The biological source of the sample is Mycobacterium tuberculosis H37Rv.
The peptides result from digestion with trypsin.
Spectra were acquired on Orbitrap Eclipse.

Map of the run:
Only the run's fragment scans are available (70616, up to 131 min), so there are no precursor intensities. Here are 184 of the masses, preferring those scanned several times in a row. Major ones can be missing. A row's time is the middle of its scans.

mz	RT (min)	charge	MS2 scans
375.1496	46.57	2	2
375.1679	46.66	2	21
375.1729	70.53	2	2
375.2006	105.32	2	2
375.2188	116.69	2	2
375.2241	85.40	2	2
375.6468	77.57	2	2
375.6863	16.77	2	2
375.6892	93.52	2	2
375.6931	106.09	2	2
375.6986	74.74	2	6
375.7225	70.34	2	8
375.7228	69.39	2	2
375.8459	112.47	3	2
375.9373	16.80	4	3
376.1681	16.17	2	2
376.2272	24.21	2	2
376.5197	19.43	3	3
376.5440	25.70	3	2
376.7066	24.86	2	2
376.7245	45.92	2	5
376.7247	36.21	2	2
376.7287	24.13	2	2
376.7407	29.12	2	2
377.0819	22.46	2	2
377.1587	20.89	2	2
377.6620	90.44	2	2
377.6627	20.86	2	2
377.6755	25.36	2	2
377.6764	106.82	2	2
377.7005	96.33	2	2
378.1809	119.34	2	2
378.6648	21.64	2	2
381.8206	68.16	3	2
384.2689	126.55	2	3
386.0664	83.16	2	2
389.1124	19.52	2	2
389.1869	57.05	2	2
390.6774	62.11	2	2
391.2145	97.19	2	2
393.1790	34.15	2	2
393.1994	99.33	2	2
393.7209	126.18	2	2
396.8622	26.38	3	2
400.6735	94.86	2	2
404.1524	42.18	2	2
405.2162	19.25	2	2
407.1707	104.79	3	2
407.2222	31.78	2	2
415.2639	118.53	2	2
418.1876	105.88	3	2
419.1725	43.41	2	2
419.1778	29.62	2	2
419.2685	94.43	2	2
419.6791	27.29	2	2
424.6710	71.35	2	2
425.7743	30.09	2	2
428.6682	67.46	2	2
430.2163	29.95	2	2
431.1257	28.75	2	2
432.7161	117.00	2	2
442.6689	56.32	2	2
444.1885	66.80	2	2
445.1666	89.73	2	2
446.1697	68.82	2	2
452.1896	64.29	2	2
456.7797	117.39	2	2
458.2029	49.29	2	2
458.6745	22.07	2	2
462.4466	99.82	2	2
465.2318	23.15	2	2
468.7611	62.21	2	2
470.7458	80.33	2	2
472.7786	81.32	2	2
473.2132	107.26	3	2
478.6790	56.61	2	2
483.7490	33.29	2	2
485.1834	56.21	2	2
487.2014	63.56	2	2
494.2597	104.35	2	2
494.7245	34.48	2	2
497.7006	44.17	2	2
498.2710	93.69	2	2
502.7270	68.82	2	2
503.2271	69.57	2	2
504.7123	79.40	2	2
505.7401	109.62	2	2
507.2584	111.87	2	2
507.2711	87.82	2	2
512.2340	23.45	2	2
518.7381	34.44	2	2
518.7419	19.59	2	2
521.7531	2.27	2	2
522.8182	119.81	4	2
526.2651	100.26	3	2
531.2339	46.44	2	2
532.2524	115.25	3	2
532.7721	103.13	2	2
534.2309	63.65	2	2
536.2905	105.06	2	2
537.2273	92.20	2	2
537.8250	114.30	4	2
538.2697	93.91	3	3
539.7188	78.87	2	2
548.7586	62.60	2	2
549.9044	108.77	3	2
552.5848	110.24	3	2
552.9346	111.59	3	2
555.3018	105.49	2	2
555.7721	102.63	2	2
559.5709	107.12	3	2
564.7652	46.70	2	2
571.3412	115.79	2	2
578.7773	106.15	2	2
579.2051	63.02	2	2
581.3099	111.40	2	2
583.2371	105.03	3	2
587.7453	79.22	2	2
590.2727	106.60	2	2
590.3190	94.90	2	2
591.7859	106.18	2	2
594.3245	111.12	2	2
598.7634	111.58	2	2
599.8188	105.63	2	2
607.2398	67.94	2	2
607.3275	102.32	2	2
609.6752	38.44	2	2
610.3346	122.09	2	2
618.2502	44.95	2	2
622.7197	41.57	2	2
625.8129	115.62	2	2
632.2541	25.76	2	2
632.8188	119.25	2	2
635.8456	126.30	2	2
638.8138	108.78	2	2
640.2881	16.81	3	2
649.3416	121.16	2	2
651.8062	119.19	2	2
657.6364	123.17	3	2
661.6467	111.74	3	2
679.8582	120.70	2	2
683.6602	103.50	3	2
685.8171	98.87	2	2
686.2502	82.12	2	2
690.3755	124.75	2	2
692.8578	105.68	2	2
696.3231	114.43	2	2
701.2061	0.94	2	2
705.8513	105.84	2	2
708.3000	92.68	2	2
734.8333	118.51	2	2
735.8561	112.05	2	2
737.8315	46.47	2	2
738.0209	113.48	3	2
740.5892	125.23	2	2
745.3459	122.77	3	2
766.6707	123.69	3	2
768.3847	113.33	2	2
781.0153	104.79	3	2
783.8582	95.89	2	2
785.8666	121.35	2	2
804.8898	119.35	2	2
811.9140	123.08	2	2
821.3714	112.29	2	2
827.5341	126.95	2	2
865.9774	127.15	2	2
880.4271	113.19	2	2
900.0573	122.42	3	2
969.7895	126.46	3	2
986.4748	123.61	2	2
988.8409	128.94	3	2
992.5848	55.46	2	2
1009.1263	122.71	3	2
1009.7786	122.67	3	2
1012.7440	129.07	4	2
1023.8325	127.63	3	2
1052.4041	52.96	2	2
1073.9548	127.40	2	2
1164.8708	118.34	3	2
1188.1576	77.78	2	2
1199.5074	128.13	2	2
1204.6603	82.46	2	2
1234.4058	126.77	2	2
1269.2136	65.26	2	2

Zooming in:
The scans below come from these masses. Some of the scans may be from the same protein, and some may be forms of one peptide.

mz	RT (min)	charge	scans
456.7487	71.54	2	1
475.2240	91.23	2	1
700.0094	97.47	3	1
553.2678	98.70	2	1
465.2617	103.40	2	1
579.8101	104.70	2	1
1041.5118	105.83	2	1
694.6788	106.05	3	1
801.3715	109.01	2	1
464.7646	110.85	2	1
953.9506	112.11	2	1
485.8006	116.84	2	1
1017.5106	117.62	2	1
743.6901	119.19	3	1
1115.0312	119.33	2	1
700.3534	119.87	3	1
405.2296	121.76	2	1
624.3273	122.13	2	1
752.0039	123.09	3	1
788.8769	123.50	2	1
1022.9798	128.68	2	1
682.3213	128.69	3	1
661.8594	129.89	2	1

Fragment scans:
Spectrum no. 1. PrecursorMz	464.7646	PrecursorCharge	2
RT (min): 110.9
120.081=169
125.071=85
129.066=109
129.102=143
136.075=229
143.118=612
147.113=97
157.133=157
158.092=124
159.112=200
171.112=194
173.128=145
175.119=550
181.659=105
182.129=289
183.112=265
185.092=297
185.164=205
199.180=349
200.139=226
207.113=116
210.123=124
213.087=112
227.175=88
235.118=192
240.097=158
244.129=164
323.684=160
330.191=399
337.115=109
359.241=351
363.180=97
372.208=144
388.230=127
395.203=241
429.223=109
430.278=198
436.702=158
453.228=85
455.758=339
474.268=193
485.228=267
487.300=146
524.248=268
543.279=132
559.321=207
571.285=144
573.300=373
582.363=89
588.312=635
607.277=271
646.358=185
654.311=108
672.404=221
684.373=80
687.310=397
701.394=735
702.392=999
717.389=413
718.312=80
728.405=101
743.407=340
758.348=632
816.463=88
Best hit: QVINDALR (confidence 99%)
Source protein: Antitoxin VapB33 (vapB33, O50456)
Labelled peaks:
y1 175.119
y3 359.241
y4 474.268
y5 588.312
y6 701.394
y1-NH3 158.092
y5-NH3 571.285
y6-NH3 684.373
b2-H2O 210.123
a2 200.139
precursor-H2O 2+ 455.758

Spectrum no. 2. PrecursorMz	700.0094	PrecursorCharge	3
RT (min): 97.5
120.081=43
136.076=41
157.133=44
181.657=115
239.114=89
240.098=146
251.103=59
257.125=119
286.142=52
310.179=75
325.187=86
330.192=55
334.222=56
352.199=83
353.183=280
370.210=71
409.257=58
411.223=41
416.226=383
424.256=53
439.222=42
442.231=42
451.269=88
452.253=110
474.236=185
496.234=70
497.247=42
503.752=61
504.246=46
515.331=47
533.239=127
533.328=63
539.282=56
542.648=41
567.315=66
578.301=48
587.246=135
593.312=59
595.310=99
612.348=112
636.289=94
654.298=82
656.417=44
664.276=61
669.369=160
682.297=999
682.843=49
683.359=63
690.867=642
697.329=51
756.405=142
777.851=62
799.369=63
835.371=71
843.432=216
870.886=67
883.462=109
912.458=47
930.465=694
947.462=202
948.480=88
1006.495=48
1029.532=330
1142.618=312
Best hit: (pyro)-QVVEGVLAGEGEPEQVM(ox)TAR (confidence 90%)
Source protein: Aspartyl/glutamyl-tRNA(Asn/Gln) amidotransferase subunit B (gatB, P9WN61)
Labelled peaks:
y5 593.312
y8 947.462
y8 2+ 474.236
b3 310.179
b4 439.222
b5 496.234
b6 595.310
y4-NH3 2+ 239.114
y8-CH4SO 883.462
b10-NH3 948.480
a4 411.223
a6 567.315
Probably mixed in: QQLVSSSGPVPSGR, charge 2, m/z 699.87; its peaks: b2 257.125, b3 370.210, y4 416.226, y6 612.348, y7 669.369, y8 756.405, y9 843.432, y10 930.465, y11 1029.532, y12 1142.618

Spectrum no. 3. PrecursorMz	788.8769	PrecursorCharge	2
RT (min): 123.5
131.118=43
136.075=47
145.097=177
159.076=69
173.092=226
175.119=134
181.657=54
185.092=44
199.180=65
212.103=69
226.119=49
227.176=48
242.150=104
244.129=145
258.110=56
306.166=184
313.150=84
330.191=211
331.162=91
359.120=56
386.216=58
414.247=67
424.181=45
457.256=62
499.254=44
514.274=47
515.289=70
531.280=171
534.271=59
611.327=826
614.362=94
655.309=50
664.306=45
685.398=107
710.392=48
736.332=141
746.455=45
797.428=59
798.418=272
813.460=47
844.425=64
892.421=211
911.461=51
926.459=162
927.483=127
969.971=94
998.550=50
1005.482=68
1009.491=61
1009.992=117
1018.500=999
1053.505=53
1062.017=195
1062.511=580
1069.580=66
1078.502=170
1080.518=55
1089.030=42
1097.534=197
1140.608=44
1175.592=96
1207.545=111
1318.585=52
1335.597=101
Best hit: IQQEWGVSDEVMR (confidence 90%)
Source protein: Aspartyl/glutamyl-tRNA(Asn/Gln) amidotransferase subunit B (gatB, P9WN61)
Labelled peaks:
y1 175.119
y4 534.271
y6 736.332
y8 892.421
y9 1078.502
y10 1207.545
y11 1335.597
b2 242.150
b4 499.254
y11-NH3 1318.585
Probably mixed in: TAASPSPSRPQSSSNNSVPGAPNR, charge 3, m/z 789.39; its peaks: b2 173.092, b3 244.129, b4 331.162, y3 386.216, y4 457.256, y5 514.274, y6 611.327, y7 710.392, y8 797.428

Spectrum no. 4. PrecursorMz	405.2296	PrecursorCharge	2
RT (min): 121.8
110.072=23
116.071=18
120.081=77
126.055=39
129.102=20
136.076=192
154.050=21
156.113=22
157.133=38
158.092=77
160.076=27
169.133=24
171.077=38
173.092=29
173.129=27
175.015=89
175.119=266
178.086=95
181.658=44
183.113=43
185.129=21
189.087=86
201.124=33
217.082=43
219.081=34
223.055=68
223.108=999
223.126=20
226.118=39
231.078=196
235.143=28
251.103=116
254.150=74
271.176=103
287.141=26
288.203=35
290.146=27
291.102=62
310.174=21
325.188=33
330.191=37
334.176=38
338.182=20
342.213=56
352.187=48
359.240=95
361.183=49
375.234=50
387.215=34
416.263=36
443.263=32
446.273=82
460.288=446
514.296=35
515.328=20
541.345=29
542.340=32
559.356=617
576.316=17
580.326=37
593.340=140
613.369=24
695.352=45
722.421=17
Best hit: SYVTALR (confidence 99%)
Source protein: Aspartyl/glutamyl-tRNA(Asn/Gln) amidotransferase subunit B (gatB, P9WN61)
Labelled peaks:
y1 175.119
y2 288.203
y3 359.240
y4 460.288
y5 559.356
y6 722.421
b2 251.103
y1-NH3 158.092
y2-NH3 271.176
y3-NH3 342.213
y4-NH3 443.263
y5-H2O 541.345
a2 223.108
AL-CO internal 157.133
TA internal 173.092
VT-CO internal 173.129
VT-H2O internal 183.113
AL internal 185.129
VT internal 201.124
imm Y 136.076

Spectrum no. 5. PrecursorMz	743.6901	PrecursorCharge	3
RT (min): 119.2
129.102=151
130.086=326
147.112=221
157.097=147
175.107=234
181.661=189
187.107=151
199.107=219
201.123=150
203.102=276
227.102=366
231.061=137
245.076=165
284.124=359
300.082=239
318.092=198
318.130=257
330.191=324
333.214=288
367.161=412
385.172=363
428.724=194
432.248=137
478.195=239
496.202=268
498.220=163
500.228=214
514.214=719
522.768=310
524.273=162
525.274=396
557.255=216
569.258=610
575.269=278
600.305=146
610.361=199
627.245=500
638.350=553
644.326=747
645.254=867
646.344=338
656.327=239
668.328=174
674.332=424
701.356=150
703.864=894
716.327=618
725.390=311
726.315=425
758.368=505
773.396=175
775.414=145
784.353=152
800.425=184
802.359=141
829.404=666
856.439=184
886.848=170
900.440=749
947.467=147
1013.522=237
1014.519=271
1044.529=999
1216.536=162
Best hit: DDSLTQAAVDEALAANPDVADK (confidence 90%)
Source protein: Aspartyl/glutamyl-tRNA(Asn/Gln) amidotransferase subunit B (gatB, P9WN61)
Labelled peaks:
y1 147.112
y4 432.248
y6 644.326
y7 758.368
y8 829.404
y9 900.440
y10 1013.522
b2 231.061
b3 318.092
b8 802.359
b12 1216.536
y1-H2O 129.102
y1-NH3 130.086
b3-H2O 300.082
b5-H2O 514.214
b8-H2O 784.353
PDVAD internal 498.220
y10 M+1 1014.519

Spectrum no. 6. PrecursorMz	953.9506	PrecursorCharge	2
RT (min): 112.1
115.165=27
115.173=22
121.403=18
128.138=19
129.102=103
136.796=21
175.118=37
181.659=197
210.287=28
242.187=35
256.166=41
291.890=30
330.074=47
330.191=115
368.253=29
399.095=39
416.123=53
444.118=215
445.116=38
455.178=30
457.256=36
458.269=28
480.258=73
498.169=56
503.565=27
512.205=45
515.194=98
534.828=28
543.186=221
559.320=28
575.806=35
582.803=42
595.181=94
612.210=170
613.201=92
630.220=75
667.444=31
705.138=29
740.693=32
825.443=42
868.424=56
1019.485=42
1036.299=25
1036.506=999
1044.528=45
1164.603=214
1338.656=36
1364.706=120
Best hit: C(pyrocam)DANVSLKPAGTTEFGTR (confidence 70%)
Source protein: Aspartyl/glutamyl-tRNA(Asn/Gln) amidotransferase subunit B (gatB, P9WN61), if the peptide is right
Labelled peaks:
y1 175.118
y4 480.258
y8 868.424
y10 1036.506
y11 1164.603
y11 2+ 582.803
y13 1364.706
b3 330.074
b4 444.118
b5 543.186
b6 630.220
y10-NH3 1019.485
b6-H2O 612.210
b6-NH3 613.201
a4 416.123
a5 515.194
LK internal 242.187

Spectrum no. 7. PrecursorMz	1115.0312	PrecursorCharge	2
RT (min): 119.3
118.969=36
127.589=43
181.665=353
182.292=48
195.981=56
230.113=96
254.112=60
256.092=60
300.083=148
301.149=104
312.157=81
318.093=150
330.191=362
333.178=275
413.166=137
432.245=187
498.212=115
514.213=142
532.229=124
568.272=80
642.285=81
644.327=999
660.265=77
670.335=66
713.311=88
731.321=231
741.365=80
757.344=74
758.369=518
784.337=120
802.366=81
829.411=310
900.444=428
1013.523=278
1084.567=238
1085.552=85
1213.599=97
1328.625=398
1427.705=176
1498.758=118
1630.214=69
Same neutral mass as scan 5, in a different charge state and at about the same time. Shared peaks include that scan's b3, b8, y4, y6, y7, y8, y9 and y10.
Best hit: DDSLTQAAVDEALAANPDVADK (confidence 99%)
Source protein: Aspartyl/glutamyl-tRNA(Asn/Gln) amidotransferase subunit B (gatB, P9WN61)
Labelled peaks:
y3 333.178
y4 432.245
y6 644.327
y7 758.369
y8 829.411
y9 900.444
y10 1013.523
y11 1084.567
y12 1213.599
y13 1328.625
y14 1427.705
y15 1498.758
b3 318.093
b5 532.229
b7 731.321
b8 802.366
y15-NH3 2+ 741.365
b3-H2O 300.083
b4-H2O 413.166
b5-H2O 514.213
b6-H2O 642.285
b7-H2O 713.311
b8-H2O 784.337
TQ internal 230.113
TQA internal 301.149
PDV internal 312.157

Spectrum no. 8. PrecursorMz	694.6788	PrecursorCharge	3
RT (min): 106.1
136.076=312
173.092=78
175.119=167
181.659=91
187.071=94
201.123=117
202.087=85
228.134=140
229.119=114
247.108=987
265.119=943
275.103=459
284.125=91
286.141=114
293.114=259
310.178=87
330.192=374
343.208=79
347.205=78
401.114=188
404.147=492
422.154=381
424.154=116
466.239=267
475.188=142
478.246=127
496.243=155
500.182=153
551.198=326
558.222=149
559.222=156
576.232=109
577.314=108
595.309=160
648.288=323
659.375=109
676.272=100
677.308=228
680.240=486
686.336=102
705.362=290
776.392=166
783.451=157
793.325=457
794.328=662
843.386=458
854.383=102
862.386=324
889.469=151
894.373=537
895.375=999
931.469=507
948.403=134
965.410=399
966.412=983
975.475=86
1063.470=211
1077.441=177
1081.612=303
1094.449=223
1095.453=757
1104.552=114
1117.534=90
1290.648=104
Against scan 2, the neutral mass is about 15.99 Da lighter. Shared peaks include scan 2's b3, b5 and b6. Moved by the same mass, divided by the ion's charge: scan 2's y5 to 577.314, y8 to 931.469, y8 2+ to 466.239.
Best hit: (pyro)-QVVEGVLAGEGEPEQVMTAR (confidence 90%)
Source protein: Aspartyl/glutamyl-tRNA(Asn/Gln) amidotransferase subunit B (gatB, P9WN61)
Labelled peaks:
y1 175.119
y3 347.205
y4 478.246
y5 577.314
y8 931.469
y8 2+ 466.239
y10 1117.534
b3 310.178
b5 496.243
b6 595.309

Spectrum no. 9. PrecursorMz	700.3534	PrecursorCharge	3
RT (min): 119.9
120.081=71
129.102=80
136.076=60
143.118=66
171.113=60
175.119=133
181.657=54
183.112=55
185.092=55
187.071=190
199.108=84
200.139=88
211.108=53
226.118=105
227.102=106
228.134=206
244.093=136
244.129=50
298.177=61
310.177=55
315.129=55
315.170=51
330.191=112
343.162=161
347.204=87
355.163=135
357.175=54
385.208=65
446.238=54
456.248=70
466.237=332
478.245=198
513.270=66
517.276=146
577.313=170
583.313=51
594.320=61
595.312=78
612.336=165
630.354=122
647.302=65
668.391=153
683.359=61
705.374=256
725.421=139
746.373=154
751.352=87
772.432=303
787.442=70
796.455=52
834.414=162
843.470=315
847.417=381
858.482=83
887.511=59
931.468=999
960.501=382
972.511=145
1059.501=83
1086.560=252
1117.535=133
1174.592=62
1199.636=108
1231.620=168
Compared with scan 8, the neutral mass is about 17.02 Da heavier. The peaks in common include that scan's y1, y3, y4, y5, y8, y8 2+ and y10. Moved by the same mass: that scan's b5 to 513.270, b6 to 612.336.
Best hit: QVVEGVLAGEGEPEQVMTAR (confidence 99%)
Source protein: Aspartyl/glutamyl-tRNA(Asn/Gln) amidotransferase subunit B (gatB, P9WN61)
Labelled peaks:
y1 175.119
y3 347.204
y4 478.245
y5 577.313
y6 705.374
y7 834.414
y8 931.468
y8 2+ 466.237
y10 1117.535
b2 228.134
b4 456.248
b5 513.270
b6 612.336
b7 725.421
b8 796.455
b2-NH3 211.108
b3-NH3 310.177
b6-H2O 594.320
b6-NH3 595.312
a2 200.139
EG internal 187.071
EP-CO internal 199.108
EP internal 227.102
GEG internal 244.093
AGEG internal 315.129
PEQ internal 355.163
EQV internal 357.175
VVEG internal 385.208

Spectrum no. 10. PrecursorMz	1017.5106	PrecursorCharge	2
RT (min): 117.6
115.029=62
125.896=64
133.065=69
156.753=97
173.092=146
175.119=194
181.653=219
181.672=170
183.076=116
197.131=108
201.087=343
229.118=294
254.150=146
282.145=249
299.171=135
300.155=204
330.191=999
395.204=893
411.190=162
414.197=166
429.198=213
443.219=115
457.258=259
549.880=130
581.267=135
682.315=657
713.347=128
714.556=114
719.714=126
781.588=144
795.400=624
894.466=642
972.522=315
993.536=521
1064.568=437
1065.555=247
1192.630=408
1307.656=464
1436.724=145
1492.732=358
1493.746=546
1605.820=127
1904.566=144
Best hit: EAVELGQDQAVVITADGYR (confidence 99%)
Source protein: Glutamine--fructose-6-phosphate aminotransferase [isomerizing] (glmS, P9WN49)
Labelled peaks:
y1 175.119
y3 395.204
y5 581.267
y6 682.315
y7 795.400
y8 894.466
y9 993.536
y10 1064.568
y11 1192.630
y12 1307.656
y14 1492.732
y15 1605.820
b2 201.087
b3 300.155
b4 429.198
b2-H2O 183.076
b3-H2O 282.145
b4-H2O 411.190
b14-NH3 1436.724
a2 173.092
VE internal 229.118
LGQ internal 299.171
LGQD internal 414.197
y14 M+1 1493.746

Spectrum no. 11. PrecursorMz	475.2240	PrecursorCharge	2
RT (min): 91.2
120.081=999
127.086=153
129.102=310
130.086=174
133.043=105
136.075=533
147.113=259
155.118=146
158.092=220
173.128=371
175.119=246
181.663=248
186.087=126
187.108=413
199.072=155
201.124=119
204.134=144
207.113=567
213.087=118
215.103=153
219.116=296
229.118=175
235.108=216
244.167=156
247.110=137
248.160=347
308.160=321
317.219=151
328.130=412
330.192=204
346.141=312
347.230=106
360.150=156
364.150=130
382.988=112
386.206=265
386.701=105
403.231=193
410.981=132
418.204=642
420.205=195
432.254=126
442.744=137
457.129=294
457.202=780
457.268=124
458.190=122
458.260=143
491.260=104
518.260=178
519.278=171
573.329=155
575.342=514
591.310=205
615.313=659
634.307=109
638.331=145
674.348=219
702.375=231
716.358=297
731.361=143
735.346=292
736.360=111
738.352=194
Best hit: DVTDVGMGR (confidence 90%)
Source protein: Uncharacterized protein (J8J21_16860, A0ABD4Q2A1)
Labelled peaks:
y1 175.119
y4 420.205
y5 519.278
y6 634.307
y7 735.346
b2 215.103
y1-NH3 158.092
a2 187.108
Probably mixed in: AYTPDEVR, charge 2, m/z 475.73; its peaks: b2 235.108, y3 403.231, y4 518.260, y5 615.313, y6 716.358

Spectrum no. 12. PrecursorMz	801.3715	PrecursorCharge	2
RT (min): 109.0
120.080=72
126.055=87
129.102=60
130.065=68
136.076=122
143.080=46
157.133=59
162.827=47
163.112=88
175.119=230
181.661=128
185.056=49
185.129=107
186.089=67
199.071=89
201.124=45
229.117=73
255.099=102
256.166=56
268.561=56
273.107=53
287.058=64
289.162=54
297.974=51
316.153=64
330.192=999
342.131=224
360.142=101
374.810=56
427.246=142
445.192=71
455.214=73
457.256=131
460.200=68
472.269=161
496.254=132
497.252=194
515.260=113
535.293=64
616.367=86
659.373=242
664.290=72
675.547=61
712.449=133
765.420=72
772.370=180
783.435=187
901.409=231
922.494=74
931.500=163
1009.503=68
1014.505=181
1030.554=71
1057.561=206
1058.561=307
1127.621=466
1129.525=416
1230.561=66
Best hit: (ac)-TESLDLEFESAYR (confidence 99%)
Source protein: 2-heptyl-1-hydroxyquinolin-4(1H)-one methyltransferase (htm, P9WKL5)
Labelled peaks:
y1 175.119
y4 496.254
y6 772.370
y7 901.409
y8 1014.505
y9 1129.525
b2 273.107
b3 360.142
b2-H2O 255.099
b3-H2O 342.131
b4-H2O 455.214
SLD internal 316.153
ESLD internal 445.192
imm F 120.080
imm Y 136.076

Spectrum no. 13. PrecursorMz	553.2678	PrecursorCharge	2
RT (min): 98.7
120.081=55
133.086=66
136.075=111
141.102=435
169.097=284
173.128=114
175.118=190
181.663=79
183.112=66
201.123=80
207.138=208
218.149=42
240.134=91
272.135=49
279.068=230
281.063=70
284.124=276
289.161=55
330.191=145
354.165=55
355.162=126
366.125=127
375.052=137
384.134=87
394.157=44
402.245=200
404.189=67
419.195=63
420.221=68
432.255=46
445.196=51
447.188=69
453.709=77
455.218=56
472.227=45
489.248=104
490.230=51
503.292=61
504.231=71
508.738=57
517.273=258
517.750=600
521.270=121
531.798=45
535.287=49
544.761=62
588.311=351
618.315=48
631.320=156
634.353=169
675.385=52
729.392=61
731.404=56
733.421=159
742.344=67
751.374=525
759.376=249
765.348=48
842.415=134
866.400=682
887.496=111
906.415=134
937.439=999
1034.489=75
Best hit: APADYADLNR (confidence 99%)
Source protein: Probable epoxide hydrolase EphC (Epoxide hydratase) (ephC, O06576)
Labelled peaks:
y1 175.118
y2 289.161
y3 402.245
y4 517.273
y5 588.311
y6 751.374
y7 866.400
y8 937.439
y9 1034.489
y9 2+ 517.750
b2 169.097
b3 240.134
b4 355.162
y2-NH3 272.135
y9-H2O 2+ 508.738
a2 141.102
PAD internal 284.124
PADY internal 447.188
imm Y 136.075

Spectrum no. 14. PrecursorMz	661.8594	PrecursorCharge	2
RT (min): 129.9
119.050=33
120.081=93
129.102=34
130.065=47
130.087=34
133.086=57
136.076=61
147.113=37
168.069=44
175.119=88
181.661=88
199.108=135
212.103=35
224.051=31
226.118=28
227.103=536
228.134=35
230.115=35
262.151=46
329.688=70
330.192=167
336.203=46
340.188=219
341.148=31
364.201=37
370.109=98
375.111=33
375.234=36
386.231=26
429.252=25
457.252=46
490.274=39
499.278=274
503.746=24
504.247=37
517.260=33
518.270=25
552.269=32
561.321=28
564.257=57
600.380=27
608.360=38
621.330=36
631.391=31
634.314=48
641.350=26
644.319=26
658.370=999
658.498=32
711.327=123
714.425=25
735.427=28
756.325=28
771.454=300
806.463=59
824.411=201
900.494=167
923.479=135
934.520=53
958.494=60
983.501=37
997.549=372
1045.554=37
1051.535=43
Best hit: (pyro)-QTIPELPWLSR (confidence 99%)
Source protein: Aspartyl/glutamyl-tRNA(Asn/Gln) amidotransferase subunit B (gatB, P9WN61)
Labelled peaks:
y1 175.119
y2 262.151
y3 375.234
y4 561.321
y5 658.370
y5 2+ 329.688
y6 771.454
y6 2+ 386.231
y7 900.494
y8 997.549
y8 2+ 499.278
b5 552.269
y8-H2O 2+ 490.274
PE-CO internal 199.108
PE internal 227.103
IPE internal 340.188

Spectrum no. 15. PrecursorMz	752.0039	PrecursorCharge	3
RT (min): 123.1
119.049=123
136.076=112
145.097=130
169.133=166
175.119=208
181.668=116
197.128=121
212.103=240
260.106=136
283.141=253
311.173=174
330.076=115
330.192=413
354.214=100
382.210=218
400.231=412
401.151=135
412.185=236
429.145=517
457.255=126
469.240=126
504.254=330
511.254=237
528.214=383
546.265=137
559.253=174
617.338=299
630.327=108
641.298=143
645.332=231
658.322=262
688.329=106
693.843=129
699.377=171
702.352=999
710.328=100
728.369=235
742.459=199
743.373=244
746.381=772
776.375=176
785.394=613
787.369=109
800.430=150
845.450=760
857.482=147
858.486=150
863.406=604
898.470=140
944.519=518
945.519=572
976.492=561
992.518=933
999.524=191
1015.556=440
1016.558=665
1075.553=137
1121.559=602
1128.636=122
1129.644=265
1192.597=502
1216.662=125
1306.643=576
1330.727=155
Best hit: VC(cam)PDLDTC(cam)MYTLGGGVDPQR (confidence 90%)
Source protein: Phosphoenolpyruvate transferase (fbiA, P9WP81)
Labelled peaks:
y1 175.119
y3 400.231
y7 728.369
y8 785.394
y9 898.470
y10 999.524
b2 260.106
imm Y 136.076
Probably mixed in: VPNAEFVELSNAGR, charge 2, m/z 751.88; its peaks: b2 197.128, b3 311.173, b4 382.210, y5 504.254, b5 511.254, y6 617.338, b6 658.322, y7 746.381, y8 845.450, y9 992.518, y10 1121.559, y11 1192.597, y12 1306.643

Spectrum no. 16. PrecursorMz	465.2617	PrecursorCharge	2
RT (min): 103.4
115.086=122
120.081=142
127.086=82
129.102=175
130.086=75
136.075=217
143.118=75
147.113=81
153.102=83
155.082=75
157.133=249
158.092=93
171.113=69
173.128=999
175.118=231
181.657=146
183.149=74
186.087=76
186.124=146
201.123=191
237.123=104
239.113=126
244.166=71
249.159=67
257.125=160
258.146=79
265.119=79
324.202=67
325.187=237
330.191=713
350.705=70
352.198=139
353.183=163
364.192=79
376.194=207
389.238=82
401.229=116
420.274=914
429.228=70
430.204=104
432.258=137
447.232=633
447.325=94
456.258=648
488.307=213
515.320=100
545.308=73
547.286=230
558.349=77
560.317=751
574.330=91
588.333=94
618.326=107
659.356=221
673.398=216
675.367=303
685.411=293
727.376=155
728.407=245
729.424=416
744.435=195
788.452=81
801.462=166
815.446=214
Best hit: QGAILASGGR (confidence 99%)
Source protein: Aspartyl/glutamyl-tRNA(Asn/Gln) amidotransferase subunit B (gatB, P9WN61)
Labelled peaks:
y1 175.118
y4 376.194
y5 447.232
y6 560.317
y7 673.398
y8 744.435
y9 801.462
y9 2+ 401.229
b2 186.087
b3 257.125
y5-NH3 430.204
b3-H2O 239.113
b4-H2O 352.198
b4-NH3 353.183
a2 158.092
precursor-H2O 2+ 456.258

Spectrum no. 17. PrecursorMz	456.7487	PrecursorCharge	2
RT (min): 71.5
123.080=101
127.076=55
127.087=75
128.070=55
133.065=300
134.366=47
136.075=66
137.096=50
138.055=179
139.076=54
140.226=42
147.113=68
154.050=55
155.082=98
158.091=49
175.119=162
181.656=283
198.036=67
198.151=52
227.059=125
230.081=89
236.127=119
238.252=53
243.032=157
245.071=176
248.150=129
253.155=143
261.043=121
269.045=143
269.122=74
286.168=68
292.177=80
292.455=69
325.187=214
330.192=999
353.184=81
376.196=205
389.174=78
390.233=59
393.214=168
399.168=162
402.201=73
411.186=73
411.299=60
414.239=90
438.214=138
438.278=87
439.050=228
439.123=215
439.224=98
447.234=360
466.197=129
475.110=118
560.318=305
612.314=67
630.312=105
Relative to scan 16, the neutral mass is about 17.03 Da lighter. Recurring here: that scan's y1, y4, y5 and y6.
Best hit: (pyro)-QGAILASGGR (confidence 90%)
Source protein: Aspartyl/glutamyl-tRNA(Asn/Gln) amidotransferase subunit B (gatB, P9WN61)
Labelled peaks:
y1 175.119
y4 376.196
y5 447.234
y6 560.318
b4 353.184
y1-NH3 158.091
a4 325.187

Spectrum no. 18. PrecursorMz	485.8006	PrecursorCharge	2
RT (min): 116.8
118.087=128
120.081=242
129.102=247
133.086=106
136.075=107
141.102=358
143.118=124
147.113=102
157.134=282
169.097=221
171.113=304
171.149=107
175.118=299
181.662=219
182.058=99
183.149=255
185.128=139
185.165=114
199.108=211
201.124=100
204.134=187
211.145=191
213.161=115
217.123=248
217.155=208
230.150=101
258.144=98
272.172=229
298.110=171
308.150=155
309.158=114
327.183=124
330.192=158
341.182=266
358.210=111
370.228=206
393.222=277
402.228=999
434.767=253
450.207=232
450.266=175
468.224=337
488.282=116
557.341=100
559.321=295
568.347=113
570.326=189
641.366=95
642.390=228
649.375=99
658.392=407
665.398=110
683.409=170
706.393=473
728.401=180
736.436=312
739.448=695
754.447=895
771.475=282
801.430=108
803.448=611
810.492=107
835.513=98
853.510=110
Best hit: LATKPATAVV (confidence 90%)
Source protein: Possible monooxygenase (Rv1936, P95278)
Labelled peaks:
y1 118.087
y2 217.155
b2 185.128
b7 683.409
b8 754.447
b9 853.510
b7-H2O 665.398
b8-H2O 736.436
a2 157.134

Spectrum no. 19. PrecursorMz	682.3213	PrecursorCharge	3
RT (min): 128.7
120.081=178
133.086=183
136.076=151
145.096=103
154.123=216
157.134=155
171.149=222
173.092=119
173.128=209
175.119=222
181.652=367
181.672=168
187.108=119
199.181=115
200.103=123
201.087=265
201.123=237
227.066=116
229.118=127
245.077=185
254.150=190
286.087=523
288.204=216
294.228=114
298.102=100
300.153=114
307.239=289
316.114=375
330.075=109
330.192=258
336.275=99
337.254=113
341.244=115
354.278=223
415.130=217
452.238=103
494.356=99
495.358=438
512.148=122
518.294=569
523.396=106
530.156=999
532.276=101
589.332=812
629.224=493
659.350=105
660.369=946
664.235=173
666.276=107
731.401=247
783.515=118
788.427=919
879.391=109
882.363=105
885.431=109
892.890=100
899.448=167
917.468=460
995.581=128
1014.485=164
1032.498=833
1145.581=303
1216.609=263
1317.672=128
Best hit: C(pyrocam)AAEDVVTALDEGAAATELR (confidence 70%)
Source protein: Uncharacterized protein (J8J21_16860, A0ABD4Q2A1), if the peptide is right
Labelled peaks:
y1 175.119
y2 288.204
y4 518.294
y5 589.332
y6 660.369
y7 731.401
y8 788.427
y9 917.468
y10 1032.498
y11 1145.581
y12 1216.609
y13 1317.672
b3 286.087
b4 415.130
b5 530.156
b6 629.224
y10-H2O 1014.485
b5-H2O 512.148
b9-H2O 882.363
TA-CO internal 145.096
TA internal 173.092
VT-CO internal 173.128
GAA internal 200.103
AE internal 201.087
VT internal 201.123
ED-H2O internal 227.066
LD internal 229.118
ED internal 245.077
AED-H2O internal 298.102
ALD internal 300.153
AED internal 316.114

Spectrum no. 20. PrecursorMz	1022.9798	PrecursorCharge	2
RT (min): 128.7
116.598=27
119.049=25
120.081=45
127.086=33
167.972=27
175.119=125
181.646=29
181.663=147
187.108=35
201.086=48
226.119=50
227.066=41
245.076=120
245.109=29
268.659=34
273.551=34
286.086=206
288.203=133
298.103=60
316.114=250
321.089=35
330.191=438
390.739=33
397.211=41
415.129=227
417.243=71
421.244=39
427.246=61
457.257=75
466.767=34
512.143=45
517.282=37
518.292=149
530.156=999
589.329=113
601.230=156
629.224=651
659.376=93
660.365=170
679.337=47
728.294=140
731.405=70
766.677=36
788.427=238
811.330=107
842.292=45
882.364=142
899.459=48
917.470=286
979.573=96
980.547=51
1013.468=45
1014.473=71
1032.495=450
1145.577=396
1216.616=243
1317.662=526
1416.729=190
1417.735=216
Best hit: C(pyrocam)AAEDVVTALDEGAAATELR (confidence 70%)
Source protein: Uncharacterized protein (J8J21_16860, A0ABD4Q2A1), if the peptide is right
Labelled peaks:
y1 175.119
y2 288.203
y3 417.243
y4 518.292
y5 589.329
y6 660.365
y7 731.405
y8 788.427
y9 917.470
y10 1032.495
y11 1145.577
y12 1216.616
y13 1317.662
y14 1416.729
b3 286.086
b4 415.129
b5 530.156
b6 629.224
b7 728.294
b10 1013.468
y9-H2O 899.459
b5-H2O 512.143
b8-H2O 811.330
b9-H2O 882.364
a6 601.230
precursor-NH3 2+ 1014.473
AE internal 201.086
ED-H2O internal 227.066
ED internal 245.076
AED-H2O internal 298.103
AED internal 316.114
y14 M+1 1417.735

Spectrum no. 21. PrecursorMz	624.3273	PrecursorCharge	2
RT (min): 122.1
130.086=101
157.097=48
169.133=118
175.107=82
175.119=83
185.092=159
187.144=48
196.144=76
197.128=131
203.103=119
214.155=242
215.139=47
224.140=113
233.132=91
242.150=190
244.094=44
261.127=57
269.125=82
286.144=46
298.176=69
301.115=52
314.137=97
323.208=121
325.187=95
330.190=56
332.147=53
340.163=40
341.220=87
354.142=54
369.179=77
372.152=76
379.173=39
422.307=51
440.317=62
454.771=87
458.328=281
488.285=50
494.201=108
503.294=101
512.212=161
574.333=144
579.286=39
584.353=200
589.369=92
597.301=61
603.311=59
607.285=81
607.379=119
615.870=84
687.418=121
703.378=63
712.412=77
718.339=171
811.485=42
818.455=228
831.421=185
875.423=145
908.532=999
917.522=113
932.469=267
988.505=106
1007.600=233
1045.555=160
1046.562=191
Best hit: TTLTLDDDVVR (confidence 99%)
Source protein: Antitoxin VapB33 (vapB33, O50456)
Labelled peaks:
y1 175.119
y4 488.285
y5 603.311
y6 718.339
y7 831.421
y8 932.469
y9 1045.555
b2 203.103
b2-H2O 185.092
b3-H2O 298.176
a2 175.107
Probably mixed in: TTEVMLAGATVR, charge 2, m/z 624.83; its peaks: b3 332.147, y5 503.294, y6 574.333, y7 687.418, y8 818.455, y9 917.522, y10 1046.562

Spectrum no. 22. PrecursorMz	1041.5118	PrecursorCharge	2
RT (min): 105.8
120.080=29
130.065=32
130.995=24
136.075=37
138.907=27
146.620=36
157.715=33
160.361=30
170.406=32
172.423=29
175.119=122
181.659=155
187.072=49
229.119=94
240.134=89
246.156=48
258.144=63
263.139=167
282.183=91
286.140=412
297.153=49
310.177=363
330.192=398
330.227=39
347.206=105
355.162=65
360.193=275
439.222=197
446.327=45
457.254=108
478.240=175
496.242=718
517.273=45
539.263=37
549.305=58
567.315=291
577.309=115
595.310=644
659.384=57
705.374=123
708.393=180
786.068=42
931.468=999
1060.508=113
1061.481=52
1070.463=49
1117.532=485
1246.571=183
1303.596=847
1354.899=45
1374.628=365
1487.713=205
The same neutral mass as scan 8, at another charge and at about the same time. Recurring here: scan 8's b5, b6, y1, y3, y4, y5, y8 and y10.
Best hit: (pyro)-QVVEGVLAGEGEPEQVMTAR (confidence 99%)
Source protein: Aspartyl/glutamyl-tRNA(Asn/Gln) amidotransferase subunit B (gatB, P9WN61)
Labelled peaks:
y1 175.119
y2 246.156
y3 347.206
y4 478.240
y5 577.309
y6 705.374
y8 931.468
y9 1060.508
y10 1117.532
y11 1246.571
y12 1303.596
y13 1374.628
y14 1487.713
b3 310.177
b4 439.222
b5 496.242
b6 595.310
b7 708.393
a3 282.183
a6 567.315
EG internal 187.072
VE internal 229.119
VEG internal 286.140
PEQ internal 355.162

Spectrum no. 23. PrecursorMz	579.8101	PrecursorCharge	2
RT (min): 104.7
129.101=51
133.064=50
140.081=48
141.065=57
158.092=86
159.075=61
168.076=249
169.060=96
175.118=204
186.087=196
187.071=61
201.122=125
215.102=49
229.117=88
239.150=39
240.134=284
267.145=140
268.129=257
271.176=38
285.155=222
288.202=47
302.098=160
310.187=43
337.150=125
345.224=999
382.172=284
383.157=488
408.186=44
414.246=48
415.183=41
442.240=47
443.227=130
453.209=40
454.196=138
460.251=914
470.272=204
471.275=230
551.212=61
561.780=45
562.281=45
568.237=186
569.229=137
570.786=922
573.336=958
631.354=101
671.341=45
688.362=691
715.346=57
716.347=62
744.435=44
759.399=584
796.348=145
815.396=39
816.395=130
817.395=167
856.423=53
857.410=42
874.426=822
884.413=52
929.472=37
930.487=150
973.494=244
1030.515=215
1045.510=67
Best hit: VEDAISAGQIR (confidence 90%)
Source protein: DUF4411 family protein (Rv2514c, I6Y0Y0)
Labelled peaks:
y1 175.118
y2 288.202
y6 631.354
y7 744.435
y9 930.487
b2 229.117
b4 415.183
y1-NH3 158.092
y2-NH3 271.176
a2 201.122

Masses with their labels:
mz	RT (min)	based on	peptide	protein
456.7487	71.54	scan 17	(pyro)-QGAILASGGR	gatB
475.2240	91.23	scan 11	DVTDVGMGR	Uncharacterized protein (A0ABD4Q2A1)
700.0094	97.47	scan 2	(pyro)-QVVEGVLAGEGEPEQVM(ox)TAR	gatB
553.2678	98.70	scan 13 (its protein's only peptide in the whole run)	APADYADLNR	ephC (rests on one peptide)
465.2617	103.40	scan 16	QGAILASGGR	gatB
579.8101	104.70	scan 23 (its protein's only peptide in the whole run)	VEDAISAGQIR	DUF4411 family protein (I6Y0Y0) (rests on one peptide)
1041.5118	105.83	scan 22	(pyro)-QVVEGVLAGEGEPEQVMTAR	gatB
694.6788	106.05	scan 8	(pyro)-QVVEGVLAGEGEPEQVMTAR	gatB
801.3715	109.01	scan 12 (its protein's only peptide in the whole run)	(ac)-TESLDLEFESAYR	htm (rests on one peptide)
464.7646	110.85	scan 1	QVINDALR	vapB33
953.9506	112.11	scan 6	C(pyrocam)DANVSLKPAGTTEFGTR (uncertain)	gatB, if the peptide is right
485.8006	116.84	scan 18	LATKPATAVV	Possible monooxygenase (P95278)
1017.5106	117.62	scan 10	EAVELGQDQAVVITADGYR	glmS
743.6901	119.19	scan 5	DDSLTQAAVDEALAANPDVADK	gatB
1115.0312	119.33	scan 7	DDSLTQAAVDEALAANPDVADK	gatB
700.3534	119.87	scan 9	QVVEGVLAGEGEPEQVMTAR	gatB
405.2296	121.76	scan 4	SYVTALR	gatB
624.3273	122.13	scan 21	TTLTLDDDVVR	vapB33
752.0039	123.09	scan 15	VC(cam)PDLDTC(cam)MYTLGGGVDPQR	fbiA
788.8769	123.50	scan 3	IQQEWGVSDEVMR	gatB
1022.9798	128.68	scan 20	C(pyrocam)AAEDVVTALDEGAAATELR (uncertain)	Uncharacterized protein (A0ABD4Q2A1), if the peptide is right
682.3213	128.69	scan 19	C(pyrocam)AAEDVVTALDEGAAATELR (uncertain)	Uncharacterized protein (A0ABD4Q2A1), if the peptide is right
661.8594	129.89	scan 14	(pyro)-QTIPELPWLSR	gatB

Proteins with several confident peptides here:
- Scans 1 and 21: 2 peptides of Antitoxin VapB33 (vapB33, O50456). These scans cover residues 3-13 and 28-35 of its 86 residues.
- Scans 2, 3, 4, 5, 7, 8, 9, 14, 16, 17 and 22: 6 peptides of Aspartyl/glutamyl-tRNA(Asn/Gln) amidotransferase subunit B (gatB, P9WN61). These scans cover residues 201-207, 267-276, 325-335, 338-350, 422-441 and 448-469 of its 509 residues. Scan 6 may belong here too.